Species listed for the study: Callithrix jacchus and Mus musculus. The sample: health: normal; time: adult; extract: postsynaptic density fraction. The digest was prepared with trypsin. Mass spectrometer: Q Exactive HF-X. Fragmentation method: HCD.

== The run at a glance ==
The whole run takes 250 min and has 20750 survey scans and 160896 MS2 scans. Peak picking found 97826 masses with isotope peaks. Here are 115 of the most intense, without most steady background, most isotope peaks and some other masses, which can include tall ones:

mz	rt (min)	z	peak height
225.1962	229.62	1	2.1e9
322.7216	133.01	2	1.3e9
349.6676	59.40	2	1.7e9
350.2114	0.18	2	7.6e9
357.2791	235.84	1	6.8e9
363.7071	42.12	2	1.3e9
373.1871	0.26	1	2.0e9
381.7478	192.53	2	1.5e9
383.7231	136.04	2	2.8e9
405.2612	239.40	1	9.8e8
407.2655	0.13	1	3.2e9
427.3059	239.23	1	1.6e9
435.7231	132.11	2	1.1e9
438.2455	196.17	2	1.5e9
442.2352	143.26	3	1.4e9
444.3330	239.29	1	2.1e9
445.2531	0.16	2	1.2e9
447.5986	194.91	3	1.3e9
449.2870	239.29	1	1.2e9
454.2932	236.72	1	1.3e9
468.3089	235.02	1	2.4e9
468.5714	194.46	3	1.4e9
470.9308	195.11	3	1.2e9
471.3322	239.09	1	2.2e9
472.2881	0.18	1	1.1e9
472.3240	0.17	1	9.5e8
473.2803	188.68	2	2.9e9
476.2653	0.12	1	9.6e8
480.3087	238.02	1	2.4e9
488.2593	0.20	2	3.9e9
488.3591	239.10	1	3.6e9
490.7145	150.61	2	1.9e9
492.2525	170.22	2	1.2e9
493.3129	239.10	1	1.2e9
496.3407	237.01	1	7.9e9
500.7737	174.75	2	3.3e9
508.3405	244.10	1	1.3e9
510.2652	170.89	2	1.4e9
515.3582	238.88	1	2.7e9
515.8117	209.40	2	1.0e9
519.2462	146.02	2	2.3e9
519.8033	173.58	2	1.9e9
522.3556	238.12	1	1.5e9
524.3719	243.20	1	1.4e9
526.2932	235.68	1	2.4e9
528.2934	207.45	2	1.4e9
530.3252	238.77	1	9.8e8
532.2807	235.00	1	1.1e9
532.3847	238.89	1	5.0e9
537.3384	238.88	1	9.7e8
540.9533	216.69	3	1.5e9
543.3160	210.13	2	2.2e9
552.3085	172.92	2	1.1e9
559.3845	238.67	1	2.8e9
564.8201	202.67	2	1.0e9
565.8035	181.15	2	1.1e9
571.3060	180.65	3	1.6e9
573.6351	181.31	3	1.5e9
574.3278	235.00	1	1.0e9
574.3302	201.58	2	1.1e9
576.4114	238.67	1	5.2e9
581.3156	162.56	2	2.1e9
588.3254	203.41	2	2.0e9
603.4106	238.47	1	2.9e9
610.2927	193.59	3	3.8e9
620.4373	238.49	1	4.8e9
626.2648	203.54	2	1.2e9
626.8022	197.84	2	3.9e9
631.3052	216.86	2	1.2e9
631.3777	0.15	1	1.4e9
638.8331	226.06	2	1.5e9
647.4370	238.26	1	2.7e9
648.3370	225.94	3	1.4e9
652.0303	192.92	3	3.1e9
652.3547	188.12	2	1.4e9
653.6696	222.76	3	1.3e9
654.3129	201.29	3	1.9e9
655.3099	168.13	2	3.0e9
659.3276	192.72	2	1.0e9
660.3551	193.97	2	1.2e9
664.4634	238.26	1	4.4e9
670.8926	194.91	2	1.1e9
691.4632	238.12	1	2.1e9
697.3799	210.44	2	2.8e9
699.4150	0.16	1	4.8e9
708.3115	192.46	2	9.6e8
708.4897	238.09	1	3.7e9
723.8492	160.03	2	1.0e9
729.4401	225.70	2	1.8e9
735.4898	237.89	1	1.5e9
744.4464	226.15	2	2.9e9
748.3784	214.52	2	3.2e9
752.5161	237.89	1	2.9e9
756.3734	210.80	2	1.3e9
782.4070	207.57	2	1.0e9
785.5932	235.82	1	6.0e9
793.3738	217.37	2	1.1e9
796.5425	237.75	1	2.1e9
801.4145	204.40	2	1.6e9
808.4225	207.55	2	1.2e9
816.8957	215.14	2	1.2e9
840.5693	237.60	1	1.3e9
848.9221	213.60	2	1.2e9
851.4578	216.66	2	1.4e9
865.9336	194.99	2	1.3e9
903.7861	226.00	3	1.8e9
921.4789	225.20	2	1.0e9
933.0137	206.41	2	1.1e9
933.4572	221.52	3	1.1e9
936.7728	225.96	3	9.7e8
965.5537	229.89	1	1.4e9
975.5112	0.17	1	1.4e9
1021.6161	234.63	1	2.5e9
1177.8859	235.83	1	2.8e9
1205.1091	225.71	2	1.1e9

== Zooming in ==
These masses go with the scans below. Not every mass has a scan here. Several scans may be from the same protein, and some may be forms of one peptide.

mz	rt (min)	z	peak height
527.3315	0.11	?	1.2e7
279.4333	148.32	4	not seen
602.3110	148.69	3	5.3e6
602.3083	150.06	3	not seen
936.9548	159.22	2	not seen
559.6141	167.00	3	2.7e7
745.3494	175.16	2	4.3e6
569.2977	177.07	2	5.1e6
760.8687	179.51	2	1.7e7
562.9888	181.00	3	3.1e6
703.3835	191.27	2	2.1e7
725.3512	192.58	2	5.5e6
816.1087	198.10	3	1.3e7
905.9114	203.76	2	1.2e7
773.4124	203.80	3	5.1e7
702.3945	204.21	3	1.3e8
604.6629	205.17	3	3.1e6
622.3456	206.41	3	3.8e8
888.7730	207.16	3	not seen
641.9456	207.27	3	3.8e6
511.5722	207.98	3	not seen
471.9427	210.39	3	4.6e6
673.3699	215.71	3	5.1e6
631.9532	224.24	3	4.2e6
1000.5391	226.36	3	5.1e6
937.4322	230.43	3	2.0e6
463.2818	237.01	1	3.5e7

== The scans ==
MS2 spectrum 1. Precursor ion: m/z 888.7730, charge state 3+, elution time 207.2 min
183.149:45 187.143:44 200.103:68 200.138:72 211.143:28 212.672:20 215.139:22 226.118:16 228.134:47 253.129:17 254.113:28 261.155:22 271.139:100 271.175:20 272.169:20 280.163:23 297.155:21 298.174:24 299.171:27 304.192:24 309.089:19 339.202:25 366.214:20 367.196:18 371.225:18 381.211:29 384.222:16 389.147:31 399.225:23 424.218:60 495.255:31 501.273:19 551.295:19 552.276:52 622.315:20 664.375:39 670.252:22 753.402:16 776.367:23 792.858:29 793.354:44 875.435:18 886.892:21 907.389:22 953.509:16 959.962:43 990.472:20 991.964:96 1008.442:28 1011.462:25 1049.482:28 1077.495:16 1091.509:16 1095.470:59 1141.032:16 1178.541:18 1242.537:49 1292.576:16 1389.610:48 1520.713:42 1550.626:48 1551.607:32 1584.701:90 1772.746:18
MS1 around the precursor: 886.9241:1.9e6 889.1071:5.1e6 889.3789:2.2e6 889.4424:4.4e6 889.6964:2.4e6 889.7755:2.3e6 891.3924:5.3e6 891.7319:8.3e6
Labelled peaks:
y6	670.25
y9 +NKV	1011.46
y14	1584.70
y14(2+)	792.86
y16(2+) +ST	886.89
y18(2+) +PI	991.96
y22(2+)	1141.03
b2 +QA	200.10
b3 +A	271.14
b4 +L	384.22
y14-CH4SO	1520.71
y18-CH4SO(2+)	959.96
b3-H2O	253.13
b3-NH3	254.11
b4-H2O	366.21
b4-NH3	367.20
b5-NH3	424.22
b6-NH3	495.26
b7-H2O	551.30
b7-NH3	552.28
b8-H2O	664.38
int. PIS-H2O	280.16
int. PIS	298.17
int. LGAG	299.17
int. AGLP	339.20
int. PIST	399.23
Sequence: QAALGAGLPISTPC(cm)TTINKVC(cm)ASGM(ox)K (90%)
Further peaks fit a co-eluting peptide: NIC(cm)FFSTNC(cm)VEGTAR, 2+, precursor 889.38. Ions: b2 228.13, b3 389.15, y7 793.35, y8 907.39, y9 1008.44, y10 1095.47, y11 1242.54, y12 1389.61, y13 1550.63

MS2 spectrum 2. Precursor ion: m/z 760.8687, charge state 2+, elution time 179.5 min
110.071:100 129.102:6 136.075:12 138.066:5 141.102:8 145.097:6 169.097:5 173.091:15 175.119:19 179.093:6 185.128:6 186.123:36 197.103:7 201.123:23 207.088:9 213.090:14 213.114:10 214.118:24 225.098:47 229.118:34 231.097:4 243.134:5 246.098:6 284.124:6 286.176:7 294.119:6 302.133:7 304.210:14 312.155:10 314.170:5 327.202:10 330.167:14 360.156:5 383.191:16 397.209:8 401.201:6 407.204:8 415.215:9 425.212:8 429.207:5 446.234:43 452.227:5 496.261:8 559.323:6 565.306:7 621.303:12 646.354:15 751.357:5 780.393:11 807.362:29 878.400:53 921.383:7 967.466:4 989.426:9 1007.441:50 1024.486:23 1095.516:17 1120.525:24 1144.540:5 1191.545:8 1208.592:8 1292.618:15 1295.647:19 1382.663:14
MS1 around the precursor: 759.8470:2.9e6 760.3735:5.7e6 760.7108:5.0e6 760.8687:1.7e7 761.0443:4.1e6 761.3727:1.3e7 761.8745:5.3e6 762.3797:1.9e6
Labelled peaks:
y1 +R	175.12
y4 +PSS	446.23
y5 +L	559.32
y6 +S	646.35
y7 +C(cm)	807.36
y8 +A	878.40
y9 +E	1007.44
y10 +L	1120.53
y12 +TA	1292.62
b2 +VE	229.12
b3 +T	330.17
b4 +A	401.20
y4-NH3	429.21
y9-H2O	989.43
b3-H2O	312.16
b4-H2O	383.19
a2	201.12
int. TA-CO	145.10
int. TA	173.09
int. AL	185.13
int. ET	231.10
int. LE	243.13
int. ETA-H2O	284.12
int. TAL	286.18
int. ETA	302.13
int. ALE	314.17
int. ETAL	415.22
Sequence: VETALEAC(cm)SLPSSR (99%)

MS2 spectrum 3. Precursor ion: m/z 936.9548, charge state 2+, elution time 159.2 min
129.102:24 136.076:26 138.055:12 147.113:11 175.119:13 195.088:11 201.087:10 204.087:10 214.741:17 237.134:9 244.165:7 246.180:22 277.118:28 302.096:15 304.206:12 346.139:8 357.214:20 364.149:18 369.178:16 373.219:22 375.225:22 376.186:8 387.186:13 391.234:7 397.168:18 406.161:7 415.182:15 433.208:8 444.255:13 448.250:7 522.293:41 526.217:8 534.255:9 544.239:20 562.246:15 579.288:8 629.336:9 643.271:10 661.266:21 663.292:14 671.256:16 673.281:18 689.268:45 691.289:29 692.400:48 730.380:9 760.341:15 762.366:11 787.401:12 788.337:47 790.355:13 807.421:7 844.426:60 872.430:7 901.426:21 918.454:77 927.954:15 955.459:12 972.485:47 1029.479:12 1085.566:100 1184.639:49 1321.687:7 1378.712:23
Labelled peaks:
y1 +R	175.12
y3 +PT	373.22
y4 +A	444.26
y6 +GQ	629.34
y7 +T	730.38
y8 +G	787.40
y9 +G	844.43
y10 +Q	972.49
y11 +L	1085.57
y12 +V	1184.64
y13 +H	1321.69
y14 +G	1378.71
y17(2+) +AYM	872.43
b2 +EA	201.09
b3 +Y	364.15
b6 +MGH	689.27
b7 +V	788.34
b8 +L	901.43
b9 +Q	1029.48
y10-NH3	955.46
b3-H2O	346.14
b6-H2O	671.26
b16-H2O(2+)	790.36
a7	760.34
parent-H2O(2+)	927.95
int. GH	195.09
int. HV	237.13
imm Y	136.08
Sequence: EAYMGHVLQGGTGQAPTR (99%)

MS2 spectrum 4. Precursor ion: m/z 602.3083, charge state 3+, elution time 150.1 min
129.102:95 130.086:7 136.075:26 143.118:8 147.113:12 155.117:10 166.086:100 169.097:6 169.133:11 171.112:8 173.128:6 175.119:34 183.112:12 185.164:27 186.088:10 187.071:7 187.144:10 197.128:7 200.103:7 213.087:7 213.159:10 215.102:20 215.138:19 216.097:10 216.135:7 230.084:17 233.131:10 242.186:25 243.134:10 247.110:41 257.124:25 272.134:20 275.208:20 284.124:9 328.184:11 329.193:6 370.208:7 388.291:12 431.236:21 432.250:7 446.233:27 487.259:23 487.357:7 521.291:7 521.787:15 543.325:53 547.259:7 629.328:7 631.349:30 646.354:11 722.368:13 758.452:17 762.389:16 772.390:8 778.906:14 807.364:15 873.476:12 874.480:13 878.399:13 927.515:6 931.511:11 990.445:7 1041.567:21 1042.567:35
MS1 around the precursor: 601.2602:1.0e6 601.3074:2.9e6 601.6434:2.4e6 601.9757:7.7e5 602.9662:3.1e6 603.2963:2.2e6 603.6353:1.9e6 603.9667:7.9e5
Compared with scan 2, this peptide measures about 284.18 Da heavier. Recurring here: scan 2's y1, y4, y6, y7 and y8.
Labelled peaks:
y1 +R	175.12
y4 +PSS	446.23
y6 +SL	646.35
y7 +C(cm)	807.36
y8 +A	878.40
b8	927.52
b14(2+)	772.39
y6-NH3	629.33
Sequence: KRVETALEAC(cm)SLPSSR (90%)

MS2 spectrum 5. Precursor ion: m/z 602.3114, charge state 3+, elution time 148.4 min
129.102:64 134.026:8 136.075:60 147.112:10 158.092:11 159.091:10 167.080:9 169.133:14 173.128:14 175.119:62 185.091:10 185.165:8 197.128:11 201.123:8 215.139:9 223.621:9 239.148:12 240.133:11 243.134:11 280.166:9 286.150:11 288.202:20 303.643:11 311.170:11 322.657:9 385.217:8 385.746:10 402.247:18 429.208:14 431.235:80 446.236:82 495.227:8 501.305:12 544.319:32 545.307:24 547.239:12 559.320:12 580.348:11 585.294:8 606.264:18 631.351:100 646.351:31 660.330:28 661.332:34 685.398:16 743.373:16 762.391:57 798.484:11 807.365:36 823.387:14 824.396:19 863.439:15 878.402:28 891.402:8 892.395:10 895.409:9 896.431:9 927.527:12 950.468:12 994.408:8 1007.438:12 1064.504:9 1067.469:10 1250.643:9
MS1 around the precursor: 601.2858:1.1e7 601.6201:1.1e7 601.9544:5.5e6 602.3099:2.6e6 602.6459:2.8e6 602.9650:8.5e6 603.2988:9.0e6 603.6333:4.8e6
Same precursor as scan 4, but 2 min earlier. Recurring here: scan 4's b8, y1, y4, y6, y7 and y8.
Labelled peaks:
y1 +R	175.12
y4 +PSS	446.24
y4(2+)	223.62
y5 +L	559.32
y5(2+)	280.17
y6 +S	646.35
y7 +C(cm)	807.37
y8 +A	878.40
y9 +E	1007.44
b6	685.40
b7 +L	798.48
b8 +E	927.53
y1-NH3	158.09
y4-NH3	429.21
int. RVE	385.22
Sequence: KRVETALEAC(cm)SLPSSR (99%)

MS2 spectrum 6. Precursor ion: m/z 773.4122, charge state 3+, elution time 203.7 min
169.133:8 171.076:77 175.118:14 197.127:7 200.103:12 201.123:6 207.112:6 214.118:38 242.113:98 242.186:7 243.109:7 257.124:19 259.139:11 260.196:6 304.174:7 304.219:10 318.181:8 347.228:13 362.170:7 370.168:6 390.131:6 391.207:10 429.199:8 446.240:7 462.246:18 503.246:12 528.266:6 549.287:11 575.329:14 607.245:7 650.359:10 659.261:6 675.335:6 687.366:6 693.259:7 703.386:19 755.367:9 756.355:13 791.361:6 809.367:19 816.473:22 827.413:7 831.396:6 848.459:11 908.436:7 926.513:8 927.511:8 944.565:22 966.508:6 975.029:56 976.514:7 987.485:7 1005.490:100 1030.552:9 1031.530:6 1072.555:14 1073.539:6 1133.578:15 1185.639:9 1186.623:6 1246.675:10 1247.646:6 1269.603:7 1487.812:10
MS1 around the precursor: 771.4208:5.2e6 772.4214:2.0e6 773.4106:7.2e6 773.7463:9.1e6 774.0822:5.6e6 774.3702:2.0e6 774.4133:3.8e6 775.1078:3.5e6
Labelled peaks:
y2 +LK	260.20
y3 +S	347.23
y5 +SD	549.29
y7 +C(cm)V	809.37
y8 +V	908.44
y9 +P	1005.49
y9(2+)	503.25
y10 +K	1133.58
y11 +L	1246.68
y13 +LQ	1487.81
y15(2+) +HA	848.46
y17(2+) +GV	926.51
y18(2+) +P	975.03
b2 +(ac)-AG	171.08
b3 +A	242.11
b4 +Q	370.17
b9	831.40
b11 +LQ	1072.56
b12 +L	1185.64
y2-H2O	242.19
y7-H2O	791.36
y9-H2O	987.49
y18-NH3(2+)	966.51
y19-NH3(2+)	1030.55
b11-NH3(2+)	528.27
b16-NH3(2+)	827.41
a3	214.12
int. PV-CO	169.13
int. PV	197.13
int. AQ	200.10
int. SL	201.12
int. GAQ	257.12
int. PGVH	391.21
int. PGVHA	462.25
int. PGVHAL	575.33
Sequence: (ac)-AGAQPGVHALQLKPVC(cm)VSDSLK (99%)

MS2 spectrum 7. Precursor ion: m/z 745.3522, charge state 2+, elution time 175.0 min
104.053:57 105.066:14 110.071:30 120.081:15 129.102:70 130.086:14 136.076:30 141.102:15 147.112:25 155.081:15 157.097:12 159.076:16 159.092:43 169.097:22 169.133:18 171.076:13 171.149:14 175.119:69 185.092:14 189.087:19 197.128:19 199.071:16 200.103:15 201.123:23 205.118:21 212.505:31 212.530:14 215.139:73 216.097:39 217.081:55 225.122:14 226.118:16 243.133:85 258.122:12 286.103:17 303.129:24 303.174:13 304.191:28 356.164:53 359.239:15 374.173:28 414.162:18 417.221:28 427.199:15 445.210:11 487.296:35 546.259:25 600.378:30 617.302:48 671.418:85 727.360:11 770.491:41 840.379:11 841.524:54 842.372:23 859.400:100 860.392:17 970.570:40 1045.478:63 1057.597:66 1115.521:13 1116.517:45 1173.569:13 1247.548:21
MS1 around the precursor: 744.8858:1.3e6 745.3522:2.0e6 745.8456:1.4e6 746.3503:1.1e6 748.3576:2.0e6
Labelled peaks:
y1 +R	175.12
y2 +Q	303.17
y3 +N	417.22
y4 +E	546.26
y5 +A	617.30
y7 +NQ	859.40
y8 +W	1045.48
y9 +A	1116.52
y10 +M	1247.55
b2 +EL	243.13
b3 +M	374.17
b4 +A	445.21
y7-NH3	842.37
b2-H2O	225.12
b3-H2O	356.16
b4-H2O	427.20
a2	215.14
int. QA	200.10
int. AW	258.12
imm M	104.05
imm W	159.09
Sequence: ELMAWNQAENQR (90%)
Further peaks fit a co-eluting peptide: TDSQSEAVAIQAIR, 2+, precursor 744.89. Ions: b2 217.08, y3 359.24, y4 487.30, y5 600.38, y6 671.42, y7 770.49, y8 841.52, y9 970.57, y10 1057.60

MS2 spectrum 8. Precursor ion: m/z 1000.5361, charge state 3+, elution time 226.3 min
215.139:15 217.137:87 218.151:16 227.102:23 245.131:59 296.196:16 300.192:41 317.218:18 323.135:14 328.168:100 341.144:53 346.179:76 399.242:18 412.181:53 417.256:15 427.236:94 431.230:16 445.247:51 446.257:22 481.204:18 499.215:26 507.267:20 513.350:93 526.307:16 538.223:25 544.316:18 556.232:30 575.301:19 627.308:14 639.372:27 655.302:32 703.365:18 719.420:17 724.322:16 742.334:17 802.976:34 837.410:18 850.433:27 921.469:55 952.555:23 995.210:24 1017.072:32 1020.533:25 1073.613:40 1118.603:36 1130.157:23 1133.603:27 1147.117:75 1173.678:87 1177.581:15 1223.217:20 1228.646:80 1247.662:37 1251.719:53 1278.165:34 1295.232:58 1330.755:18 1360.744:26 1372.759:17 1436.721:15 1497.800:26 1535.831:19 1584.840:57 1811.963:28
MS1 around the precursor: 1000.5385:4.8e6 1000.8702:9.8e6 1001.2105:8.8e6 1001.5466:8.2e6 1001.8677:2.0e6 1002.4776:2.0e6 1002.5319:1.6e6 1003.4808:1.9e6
Labelled peaks:
y2 +AK	218.15
y3 +V	317.22
y4 +E	446.26
y5 +E	575.30
y6 +Q	703.37
y7 +F	850.43
y8 +A	921.47
y9 +V	1020.53
y11 +NL	1247.66
y12 +L	1360.74
y13 +H	1497.80
y14 +S	1584.84
y16 +NI	1811.96
y20(2+)	1118.60
y21(2+) +G	1147.12
y22(2+) +Y	1228.65
y23(2+) +V	1278.17
b2 +MI	245.13
b3 +T	346.18
b4 +V	445.25
b5 +V	544.32
y3-NH3	300.19
b3-H2O	328.17
b4-H2O	427.24
b5-H2O	526.31
a2	217.14
a4	417.26
int. IT	215.14
Sequence: MITVVYGPDLVNISHLNLVAFQEEVAK (99%)

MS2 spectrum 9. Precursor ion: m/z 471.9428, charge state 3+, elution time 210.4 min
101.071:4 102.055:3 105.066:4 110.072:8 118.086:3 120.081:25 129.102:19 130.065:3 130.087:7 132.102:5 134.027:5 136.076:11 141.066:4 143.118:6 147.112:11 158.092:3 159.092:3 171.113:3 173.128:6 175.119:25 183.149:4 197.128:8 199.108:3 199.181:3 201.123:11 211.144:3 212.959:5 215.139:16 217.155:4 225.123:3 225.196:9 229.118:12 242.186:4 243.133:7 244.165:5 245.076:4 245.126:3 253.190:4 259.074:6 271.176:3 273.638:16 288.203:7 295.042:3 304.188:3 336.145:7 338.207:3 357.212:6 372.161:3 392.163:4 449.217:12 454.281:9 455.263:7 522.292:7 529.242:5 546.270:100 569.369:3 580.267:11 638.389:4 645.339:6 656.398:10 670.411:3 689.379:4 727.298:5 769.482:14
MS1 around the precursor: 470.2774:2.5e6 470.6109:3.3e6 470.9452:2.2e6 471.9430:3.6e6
Labelled peaks:
y1 +R	175.12
y2 +L	288.20
y3 +C(cm)	449.22
y4 +P	546.27
y4(2+)	273.64
y5 +V	645.34
b2 +LK	242.19
b3 +D	357.21
b5 +IV	569.37
b6 +S	656.40
b7 +L	769.48
y1-NH3	158.09
y2-NH3	271.18
y4-NH3	529.24
b6-H2O	638.39
int. SL-CO	173.13
int. VP	197.13
int. SL	201.12
int. DI	229.12
int. PC(cm)	259.07
int. PC(cm)L	372.16
Sequence: LKDIVSLVPC(cm)LR (99%)

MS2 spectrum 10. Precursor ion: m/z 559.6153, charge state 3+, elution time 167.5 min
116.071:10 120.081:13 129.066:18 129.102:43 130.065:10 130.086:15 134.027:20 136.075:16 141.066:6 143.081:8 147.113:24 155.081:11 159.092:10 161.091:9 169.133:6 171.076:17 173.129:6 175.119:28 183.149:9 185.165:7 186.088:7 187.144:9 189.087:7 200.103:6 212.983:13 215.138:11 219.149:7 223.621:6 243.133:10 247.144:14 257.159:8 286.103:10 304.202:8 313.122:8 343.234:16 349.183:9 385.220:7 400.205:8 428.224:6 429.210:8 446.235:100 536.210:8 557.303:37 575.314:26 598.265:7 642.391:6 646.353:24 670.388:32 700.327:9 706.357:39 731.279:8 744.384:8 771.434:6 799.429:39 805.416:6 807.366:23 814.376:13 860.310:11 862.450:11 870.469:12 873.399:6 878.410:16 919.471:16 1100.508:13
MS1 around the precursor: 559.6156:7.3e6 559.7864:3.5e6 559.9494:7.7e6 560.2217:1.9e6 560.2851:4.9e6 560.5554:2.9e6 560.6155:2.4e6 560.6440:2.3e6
Against scan 4, the neutral mass is about 128.08 Da lighter. Shared peaks include that scan's y1, y4, y6, y7 and y8. Shifted by that mass: that scan's b8 to 799.43 (b7 here).
Labelled peaks:
y1 +R	175.12
y3 +SS	349.18
y4 +P	446.24
y4(2+)	223.62
y6 +SL	646.35
y7 +C(cm)	807.37
y8 +A	878.41
b3 +RVE	385.22
b5 +TA	557.30
b6 +L	670.39
b7 +E	799.43
b8 +A	870.47
y4-H2O	428.22
y4-NH3	429.21
b2-NH3(2+)	120.08
b10-H2O	1100.51
a6	642.39
a7	771.43
Sequence: RVETALEAC(cm)SLPSSR (99%)
Further peaks fit a co-eluting peptide: GAAGGVMGELTR, 2+, precursor 559.78. Ions: b2 129.07, b3 200.10, y5 575.31, y6 706.36, y8 862.45, y9 919.47

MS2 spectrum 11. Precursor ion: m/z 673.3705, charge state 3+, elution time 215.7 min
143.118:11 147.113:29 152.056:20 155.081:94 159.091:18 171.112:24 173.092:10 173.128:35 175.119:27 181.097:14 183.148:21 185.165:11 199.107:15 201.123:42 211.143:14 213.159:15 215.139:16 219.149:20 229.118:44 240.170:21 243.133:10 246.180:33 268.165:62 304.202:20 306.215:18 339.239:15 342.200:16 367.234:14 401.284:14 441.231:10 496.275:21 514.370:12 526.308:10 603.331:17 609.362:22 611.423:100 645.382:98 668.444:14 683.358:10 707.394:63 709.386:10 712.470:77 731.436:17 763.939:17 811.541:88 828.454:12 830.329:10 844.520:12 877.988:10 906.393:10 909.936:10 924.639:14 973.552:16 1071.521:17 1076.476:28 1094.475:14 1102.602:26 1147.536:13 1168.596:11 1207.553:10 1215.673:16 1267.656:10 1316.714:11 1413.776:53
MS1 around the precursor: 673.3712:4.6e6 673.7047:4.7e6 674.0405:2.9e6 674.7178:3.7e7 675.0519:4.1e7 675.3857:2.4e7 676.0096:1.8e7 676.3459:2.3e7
Labelled peaks:
y1 +R	175.12
y3 +IL	401.28
y4 +I	514.37
y5 +P	611.42
y5(2+)	306.22
y6 +T	712.47
y7 +V	811.54
b7	906.39
b9 +ST	1094.48
b10 +I	1207.55
b9-H2O	1076.48
a2	219.15
imm W	159.09
Sequence: FVKWDDDSTIVTPIILR (99%)

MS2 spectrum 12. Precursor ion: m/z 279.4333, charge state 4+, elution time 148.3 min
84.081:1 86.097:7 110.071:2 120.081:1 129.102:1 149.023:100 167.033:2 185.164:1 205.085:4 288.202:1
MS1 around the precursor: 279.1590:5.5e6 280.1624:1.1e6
Labelled peaks: nothing assigned
Sequence: not identified

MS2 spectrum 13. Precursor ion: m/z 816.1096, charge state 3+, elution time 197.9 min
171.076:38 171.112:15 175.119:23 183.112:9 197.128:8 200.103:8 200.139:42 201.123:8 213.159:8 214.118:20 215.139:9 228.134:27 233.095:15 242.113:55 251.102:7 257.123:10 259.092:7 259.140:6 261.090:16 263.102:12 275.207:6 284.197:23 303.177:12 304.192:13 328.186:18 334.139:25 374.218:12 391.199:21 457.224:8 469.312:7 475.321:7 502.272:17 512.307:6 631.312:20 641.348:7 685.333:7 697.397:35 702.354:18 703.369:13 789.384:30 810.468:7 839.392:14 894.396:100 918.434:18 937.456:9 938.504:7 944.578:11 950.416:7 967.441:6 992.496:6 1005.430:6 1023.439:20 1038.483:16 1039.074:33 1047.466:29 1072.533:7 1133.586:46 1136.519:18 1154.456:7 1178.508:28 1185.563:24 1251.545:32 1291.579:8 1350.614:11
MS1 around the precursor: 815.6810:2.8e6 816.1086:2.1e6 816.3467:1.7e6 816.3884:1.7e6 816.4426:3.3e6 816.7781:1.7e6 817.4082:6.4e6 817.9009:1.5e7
Compared with scan 6, this peptide measures about 128.09 Da heavier. Recurring here: that scan's b2 and b3. Shifted by that mass, divided by the ion's charge: scan 6's y3 to 475.32 (y4 here), y7 to 937.46 (y8 here), y9 to 1133.59 (y10 here), y18(2+) to 1039.07 (y19(2+) here).
Labelled peaks:
y2 +KK	275.21
y4 +SL	475.32
y8	937.46
y10 +PV	1133.59
y19(2+)	1039.07
b2 +(ac)-AG	171.08
b3 +A	242.11
a3	214.12
Sequence: (ac)-AGAQPGVHALQLKPVC(cm)VSDSLKK (90%)

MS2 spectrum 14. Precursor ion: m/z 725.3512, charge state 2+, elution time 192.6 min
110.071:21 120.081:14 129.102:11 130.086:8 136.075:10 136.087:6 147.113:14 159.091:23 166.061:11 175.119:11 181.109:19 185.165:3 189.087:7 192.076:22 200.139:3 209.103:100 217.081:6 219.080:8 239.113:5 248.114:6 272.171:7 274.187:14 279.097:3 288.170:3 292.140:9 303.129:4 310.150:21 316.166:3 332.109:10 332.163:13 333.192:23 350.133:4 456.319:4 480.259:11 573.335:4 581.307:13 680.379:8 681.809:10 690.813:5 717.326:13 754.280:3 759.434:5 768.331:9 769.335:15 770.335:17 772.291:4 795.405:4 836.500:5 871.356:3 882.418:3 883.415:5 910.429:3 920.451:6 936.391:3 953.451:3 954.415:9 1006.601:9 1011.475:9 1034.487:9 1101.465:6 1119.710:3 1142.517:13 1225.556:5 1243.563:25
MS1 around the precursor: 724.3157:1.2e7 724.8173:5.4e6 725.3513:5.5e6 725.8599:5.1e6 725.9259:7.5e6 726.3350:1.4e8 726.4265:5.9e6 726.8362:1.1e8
Labelled peaks:
y1 +R	175.12
y2 +V	274.19
y5 +IAD	573.34
y7 +SV	759.43
y8 +C(cm)	920.45
y9 +N	1034.49
b2 +ST	189.09
b3 +N	303.13
Sequence: STNLNC(cm)SVIADVR (90%)

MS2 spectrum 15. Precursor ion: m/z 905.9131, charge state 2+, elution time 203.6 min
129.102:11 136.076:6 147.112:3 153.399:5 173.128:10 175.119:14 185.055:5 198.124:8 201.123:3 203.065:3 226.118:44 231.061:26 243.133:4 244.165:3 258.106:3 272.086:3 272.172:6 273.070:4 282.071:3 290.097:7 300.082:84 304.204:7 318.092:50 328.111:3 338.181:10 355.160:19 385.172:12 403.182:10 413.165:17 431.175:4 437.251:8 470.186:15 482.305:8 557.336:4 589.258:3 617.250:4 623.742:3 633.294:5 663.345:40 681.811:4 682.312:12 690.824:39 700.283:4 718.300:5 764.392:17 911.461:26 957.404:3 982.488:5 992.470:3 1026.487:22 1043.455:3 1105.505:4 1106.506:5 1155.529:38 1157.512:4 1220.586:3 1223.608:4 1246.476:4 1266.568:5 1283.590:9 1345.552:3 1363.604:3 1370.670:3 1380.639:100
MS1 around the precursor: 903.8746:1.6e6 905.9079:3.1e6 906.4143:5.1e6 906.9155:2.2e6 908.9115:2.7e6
Labelled peaks:
y1 +R	175.12
y2 +Y	338.18
y3 +V	437.25
y5 +PE	663.35
y6 +T	764.39
y7 +F	911.46
y8 +D	1026.49
y9 +E	1155.53
y10 +Q	1283.59
y11 +P	1380.64
y11(2+)	690.82
b2 +N(deam)D	231.06
b3 +S	318.09
b4 +I	431.18
y10-NH3	1266.57
y10-H2O(2+)	633.29
y11-NH3	1363.60
y11-NH3(2+)	682.31
b3-H2O	300.08
b4-H2O	413.17
a2	203.07
a3	290.10
a4	403.18
int. SI-CO	173.13
int. PQ-CO	198.12
int. SI	201.12
int. PQ	226.12
int. QE	258.11
int. PQE	355.16
int. PQED	470.19
int. PQEDFT	718.30
imm Y	136.08
Sequence: N(deam)DSIPQEDFTPEVYR (98%)

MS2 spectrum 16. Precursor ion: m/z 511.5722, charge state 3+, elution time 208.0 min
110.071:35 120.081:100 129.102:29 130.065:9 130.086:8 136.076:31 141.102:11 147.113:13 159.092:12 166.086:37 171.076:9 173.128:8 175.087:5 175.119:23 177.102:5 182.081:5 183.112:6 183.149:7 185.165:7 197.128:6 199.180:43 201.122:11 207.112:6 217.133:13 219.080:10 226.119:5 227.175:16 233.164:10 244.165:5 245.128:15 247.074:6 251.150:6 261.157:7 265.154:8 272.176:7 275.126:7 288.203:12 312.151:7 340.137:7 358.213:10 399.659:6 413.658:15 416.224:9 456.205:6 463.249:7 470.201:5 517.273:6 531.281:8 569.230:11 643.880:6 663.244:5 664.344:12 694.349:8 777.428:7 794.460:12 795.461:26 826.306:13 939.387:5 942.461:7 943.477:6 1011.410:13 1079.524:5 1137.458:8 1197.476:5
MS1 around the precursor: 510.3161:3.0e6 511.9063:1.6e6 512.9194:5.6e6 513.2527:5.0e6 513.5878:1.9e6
Labelled peaks:
y1 +F	166.09
y2 +V	265.15
b6	663.24
b7 +Y	826.31
b7(2+)	413.66
b8 +L	939.39
b8(2+)	470.20
b10-H2O	1137.46
b10-H2O(2+)	569.23
imm H	110.07
imm F	120.08
imm Y	136.08
Sequence: HSHEGDYLESIVF (80%)

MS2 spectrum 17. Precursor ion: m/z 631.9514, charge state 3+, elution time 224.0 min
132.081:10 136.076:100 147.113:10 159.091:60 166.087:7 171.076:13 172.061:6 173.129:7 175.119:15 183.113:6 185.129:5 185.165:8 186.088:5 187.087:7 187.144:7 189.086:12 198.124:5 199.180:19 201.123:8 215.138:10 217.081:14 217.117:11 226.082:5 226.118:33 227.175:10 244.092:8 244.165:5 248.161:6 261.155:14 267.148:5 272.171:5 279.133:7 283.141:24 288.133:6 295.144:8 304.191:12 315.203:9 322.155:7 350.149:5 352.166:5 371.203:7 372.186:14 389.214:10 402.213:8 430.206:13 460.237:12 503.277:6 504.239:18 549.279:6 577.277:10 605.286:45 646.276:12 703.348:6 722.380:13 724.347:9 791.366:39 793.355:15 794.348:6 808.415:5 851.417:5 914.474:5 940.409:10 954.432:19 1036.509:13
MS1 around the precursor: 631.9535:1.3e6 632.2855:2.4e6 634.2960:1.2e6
Labelled peaks:
y1 +K	147.11
y2 +N	261.16
y3 +Q	389.21
y4 +D	504.24
y5 +T	605.29
y6 +W	791.37
y7 +Y	954.43
b2 +TD	217.08
b6	646.28
b7 +F	793.36
b8 +F	940.41
y3-H2O	371.20
y3-NH3	372.19
a2	189.09
int. QG	186.09
int. PQ-CO	198.12
int. PQ	226.12
int. DQ	244.09
int. FF-CO	267.15
int. PQG	283.14
int. WT	288.13
int. FF	295.14
int. YW-CO	322.16
int. YW	350.15
int. GFF	352.17
int. PQGF	430.21
int. PQGFF	577.28
int. PQGFFF	724.35
imm Y	136.08
imm W	159.09
Sequence: TDPQGFFFYWTDQNK (99%)

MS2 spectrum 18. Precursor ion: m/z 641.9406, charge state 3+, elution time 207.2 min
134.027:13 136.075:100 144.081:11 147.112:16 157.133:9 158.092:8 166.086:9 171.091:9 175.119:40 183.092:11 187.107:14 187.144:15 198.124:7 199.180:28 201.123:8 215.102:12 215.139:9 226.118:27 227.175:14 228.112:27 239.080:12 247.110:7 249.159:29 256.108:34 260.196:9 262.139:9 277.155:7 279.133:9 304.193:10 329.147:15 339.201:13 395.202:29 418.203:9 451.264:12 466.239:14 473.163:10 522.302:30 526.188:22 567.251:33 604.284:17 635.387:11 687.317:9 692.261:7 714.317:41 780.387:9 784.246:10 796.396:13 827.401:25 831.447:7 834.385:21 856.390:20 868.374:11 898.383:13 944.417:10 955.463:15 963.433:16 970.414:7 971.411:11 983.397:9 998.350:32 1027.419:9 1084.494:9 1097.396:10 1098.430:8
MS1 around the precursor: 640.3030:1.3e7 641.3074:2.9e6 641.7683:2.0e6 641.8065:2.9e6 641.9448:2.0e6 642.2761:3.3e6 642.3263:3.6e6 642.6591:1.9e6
Labelled peaks:
y1 +R	175.12
y3 +GY	395.20
y5 +GD	567.25
y6 +F	714.32
y7 +L	827.40
b5	526.19
b7 +PC(cm)	784.25
b9 +VD	998.35
y1-NH3	158.09
imm Y	136.08
Sequence: HDGSEPC(cm)VDVLFGDGYR (90%)

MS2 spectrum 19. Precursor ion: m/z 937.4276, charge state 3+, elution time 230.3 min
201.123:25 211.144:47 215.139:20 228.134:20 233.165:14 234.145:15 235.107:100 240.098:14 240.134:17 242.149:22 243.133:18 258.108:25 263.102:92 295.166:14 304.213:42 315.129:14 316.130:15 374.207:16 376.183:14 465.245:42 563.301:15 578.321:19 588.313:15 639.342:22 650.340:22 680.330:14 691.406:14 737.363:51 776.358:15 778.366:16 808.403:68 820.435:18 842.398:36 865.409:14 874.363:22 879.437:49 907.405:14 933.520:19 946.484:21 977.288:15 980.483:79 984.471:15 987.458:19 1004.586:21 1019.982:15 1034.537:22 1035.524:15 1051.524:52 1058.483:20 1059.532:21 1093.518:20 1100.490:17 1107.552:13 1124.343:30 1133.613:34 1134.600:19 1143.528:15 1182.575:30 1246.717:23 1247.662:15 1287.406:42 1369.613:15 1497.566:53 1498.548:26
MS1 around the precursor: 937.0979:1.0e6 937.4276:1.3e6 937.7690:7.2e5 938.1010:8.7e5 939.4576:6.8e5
Labelled peaks:
y5	563.30
y6 +S	650.34
y7 +S	737.36
y8 +A	808.40
y9 +A	879.44
y10 +T	980.48
y11 +A	1051.52
y20(2+)	1058.48
b7	865.41
b9 +LD	1093.52
b11 +FE	1369.61
b2-H2O	240.13
b4-NH3(2+)	258.11
b6-H2O	776.36
int. LDF	376.18
Sequence: EKLC(cm)YVALDFENEM(ox)ATAASSSSLEK (90%)

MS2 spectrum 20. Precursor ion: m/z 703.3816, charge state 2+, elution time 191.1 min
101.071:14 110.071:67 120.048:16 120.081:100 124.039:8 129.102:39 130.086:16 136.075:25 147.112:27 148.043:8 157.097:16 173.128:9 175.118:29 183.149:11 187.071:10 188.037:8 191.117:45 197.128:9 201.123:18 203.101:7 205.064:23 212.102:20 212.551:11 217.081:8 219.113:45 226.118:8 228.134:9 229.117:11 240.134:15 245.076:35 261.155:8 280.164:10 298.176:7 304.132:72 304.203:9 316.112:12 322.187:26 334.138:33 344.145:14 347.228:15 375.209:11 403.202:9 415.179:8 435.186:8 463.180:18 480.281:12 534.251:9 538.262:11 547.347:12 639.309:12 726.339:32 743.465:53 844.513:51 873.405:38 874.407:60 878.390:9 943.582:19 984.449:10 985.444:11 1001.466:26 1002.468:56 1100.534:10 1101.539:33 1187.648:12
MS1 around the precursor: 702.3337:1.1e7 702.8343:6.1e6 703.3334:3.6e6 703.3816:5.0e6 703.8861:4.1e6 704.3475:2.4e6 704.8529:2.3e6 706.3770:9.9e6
Labelled peaks:
y1 +K	147.11
y3 +TV	347.23
y5 +TV	547.35
y7 +PV	743.47
y8 +T	844.51
y9 +V	943.58
y11 +DE	1187.65
b2 +FA	219.11
b3 +D	334.14
b4 +E	463.18
y1-H2O	129.10
y1-NH3	130.09
a2	191.12
a4	435.19
int. VTP-H2O	280.16
int. VTP	298.18
int. ADE	316.11
int. DEV	344.15
int. ADEV	415.18
imm F	120.08
Sequence: FADEVTPVTVTVK (99%)
Further peaks fit a co-eluting peptide: VGM(ox)VQFSTSEFR, 2+, precursor 702.33. Ions: b2 157.10, y1 175.12, b3 304.13, y2 322.19, b4 403.20, y4 538.26, y5 639.31, y6 726.34, y7 873.41, y8 1001.47, y9 1100.53

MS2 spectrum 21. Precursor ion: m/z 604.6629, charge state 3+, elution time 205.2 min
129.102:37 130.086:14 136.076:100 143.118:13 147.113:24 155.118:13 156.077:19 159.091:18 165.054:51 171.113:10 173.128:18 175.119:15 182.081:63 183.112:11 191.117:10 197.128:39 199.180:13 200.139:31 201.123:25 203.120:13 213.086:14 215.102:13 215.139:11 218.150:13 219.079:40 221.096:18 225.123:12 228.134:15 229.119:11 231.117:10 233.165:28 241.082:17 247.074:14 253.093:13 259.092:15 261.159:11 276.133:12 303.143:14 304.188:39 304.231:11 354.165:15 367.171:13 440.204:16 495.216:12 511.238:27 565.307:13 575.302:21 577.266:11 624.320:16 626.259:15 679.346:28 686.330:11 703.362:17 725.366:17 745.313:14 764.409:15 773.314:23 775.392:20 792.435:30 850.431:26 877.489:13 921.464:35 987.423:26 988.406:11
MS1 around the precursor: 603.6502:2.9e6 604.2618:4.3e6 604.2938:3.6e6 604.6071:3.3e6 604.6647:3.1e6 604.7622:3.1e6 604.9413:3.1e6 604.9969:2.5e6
Compared with scan 8, this peptide measures about 1187.62 Da lighter. Shared peaks include scan 8's y2, y5, y6, y7 and y8.
Labelled peaks:
y1 +K	147.11
y2 +A	218.15
y5 +EEV	575.30
y6 +Q	703.36
y7 +F	850.43
y8 +A	921.46
b2 +NI	228.13
b5 +SHL	565.31
b6 +N	679.35
b7 +L	792.44
y1-H2O	129.10
y1-NH3	130.09
y2-NH3	201.12
y6-NH3	686.33
a2	200.14
Sequence: NISHLNLVAFQEEVAK (99%)

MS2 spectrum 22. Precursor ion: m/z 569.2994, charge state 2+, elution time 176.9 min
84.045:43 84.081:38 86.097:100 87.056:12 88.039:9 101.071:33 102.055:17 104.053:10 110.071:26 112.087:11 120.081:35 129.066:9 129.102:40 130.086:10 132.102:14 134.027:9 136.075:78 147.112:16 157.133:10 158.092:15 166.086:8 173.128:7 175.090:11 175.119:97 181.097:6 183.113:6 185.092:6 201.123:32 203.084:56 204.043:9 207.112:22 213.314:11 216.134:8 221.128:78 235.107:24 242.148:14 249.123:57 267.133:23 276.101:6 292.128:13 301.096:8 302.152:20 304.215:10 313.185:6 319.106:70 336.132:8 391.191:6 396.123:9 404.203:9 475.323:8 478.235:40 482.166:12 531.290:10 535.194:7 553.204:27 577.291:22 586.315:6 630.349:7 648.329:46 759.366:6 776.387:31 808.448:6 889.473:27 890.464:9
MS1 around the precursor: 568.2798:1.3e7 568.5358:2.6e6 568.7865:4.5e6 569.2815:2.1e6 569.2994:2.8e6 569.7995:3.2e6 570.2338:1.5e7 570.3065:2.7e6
Labelled peaks:
y1 +R	175.12
y3 +SE	391.19
y5 +VS	577.29
y6 +A	648.33
y7 +Q	776.39
y8 +L	889.47
b2 +TF	249.12
y1-NH3	158.09
y7-NH3	759.37
a2	221.13
int. LQA	313.19
imm E-H2O	84.05
imm L/I	86.10
imm Q	101.07
imm E	102.06
imm R-NH3	112.09
imm F	120.08
Sequence: TFLQAVSSER (99%)

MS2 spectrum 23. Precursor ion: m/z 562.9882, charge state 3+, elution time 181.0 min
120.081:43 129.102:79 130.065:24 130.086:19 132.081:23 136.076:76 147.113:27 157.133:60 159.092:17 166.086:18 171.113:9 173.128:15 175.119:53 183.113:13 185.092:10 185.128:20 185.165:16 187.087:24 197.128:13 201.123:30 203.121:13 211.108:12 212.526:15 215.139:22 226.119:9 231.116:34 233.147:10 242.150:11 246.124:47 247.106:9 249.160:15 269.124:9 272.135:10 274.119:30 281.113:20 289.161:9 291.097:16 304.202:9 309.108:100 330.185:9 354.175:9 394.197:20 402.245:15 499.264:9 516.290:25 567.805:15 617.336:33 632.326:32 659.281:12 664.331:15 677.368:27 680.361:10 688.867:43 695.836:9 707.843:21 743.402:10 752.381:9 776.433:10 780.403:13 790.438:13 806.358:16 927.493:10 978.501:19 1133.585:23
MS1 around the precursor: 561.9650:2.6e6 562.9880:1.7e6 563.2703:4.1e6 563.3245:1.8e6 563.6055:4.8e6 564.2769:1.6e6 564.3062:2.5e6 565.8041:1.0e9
Labelled peaks:
y1 +K	147.11
y10	1133.59
b2 +AL	185.13
y1-H2O	129.10
y1-NH3	130.09
y6-H2O(2+)	330.19
y13-NH3(2+)	743.40
a2	157.13
Sequence: ALQLKPVC(cm)VSDSLKK (40%)

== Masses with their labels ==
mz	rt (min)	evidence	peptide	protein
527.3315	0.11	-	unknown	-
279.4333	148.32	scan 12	unknown	-
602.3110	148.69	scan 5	KRVETALEAC(cm)SLPSSR	PLCB1
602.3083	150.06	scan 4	KRVETALEAC(cm)SLPSSR	PLCB1
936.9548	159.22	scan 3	EAYMGHVLQGGTGQAPTR	CUL5
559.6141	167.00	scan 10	RVETALEAC(cm)SLPSSR	PLCB1
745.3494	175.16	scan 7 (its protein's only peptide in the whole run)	ELMAWNQAENQR	MRPS26 (rests on one peptide)
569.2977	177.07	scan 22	TFLQAVSSER	MRPL53
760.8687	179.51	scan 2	VETALEAC(cm)SLPSSR	PLCB1
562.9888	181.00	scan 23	ALQLKPVC(cm)VSDSLKK (only a guess)	PLCB1, if the peptide is right
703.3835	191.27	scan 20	FADEVTPVTVTVK	CUL5
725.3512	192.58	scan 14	STNLNC(cm)SVIADVR	MRPL53
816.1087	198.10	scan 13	(ac)-AGAQPGVHALQLKPVC(cm)VSDSLKK	PLCB1
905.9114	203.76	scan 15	N(deam)DSIPQEDFTPEVYR	PLCB1
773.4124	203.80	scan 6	(ac)-AGAQPGVHALQLKPVC(cm)VSDSLK	PLCB1
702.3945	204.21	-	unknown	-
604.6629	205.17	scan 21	NISHLNLVAFQEEVAK	PLCB1
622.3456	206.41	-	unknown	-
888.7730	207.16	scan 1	QAALGAGLPISTPC(cm)TTINKVC(cm)ASGM(ox)K	CUL5
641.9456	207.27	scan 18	HDGSEPC(cm)VDVLFGDGYR	MRPL53
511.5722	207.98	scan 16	HSHEGDYLESIVF (uncertain)	TWF1, if the peptide is right
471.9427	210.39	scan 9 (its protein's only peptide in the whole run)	LKDIVSLVPC(cm)LR	ACSL3 (rests on one peptide)
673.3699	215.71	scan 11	FVKWDDDSTIVTPIILR	PLCB1
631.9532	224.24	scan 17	TDPQGFFFYWTDQNK	PLCB1
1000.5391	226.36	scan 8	MITVVYGPDLVNISHLNLVAFQEEVAK	PLCB1
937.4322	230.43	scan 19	EKLC(cm)YVALDFENEM(ox)ATAASSSSLEK	Actc1 (or a close relative)
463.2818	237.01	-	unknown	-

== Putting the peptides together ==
- Scans 1, 3 and 20: 3 peptides of Acetyl-CoA acetyltransferase, mitochondrial (CUL5, A0A8I3VYP8). These scans cover residues 780-823 and 923-935 of its 1119 residues.
- Scans 2, 4, 5, 6, 8, 10, 11, 13, 15, 17 and 21: 10 peptides of 1-phosphatidylinositol 4,5-bisphosphate phosphodiesterase (PLCB1, U3EKX0). These scans cover residues 2-24, 28-59, 102-128 and 183-213 of its 1216 residues. Scan 23 may belong here too.
- Scans 14, 18 and 22: 3 peptides of Large ribosomal subunit protein mL53 (MRPL53, U3DEW5). These scans cover residues 32-41 and 44-73 of its 112 residues.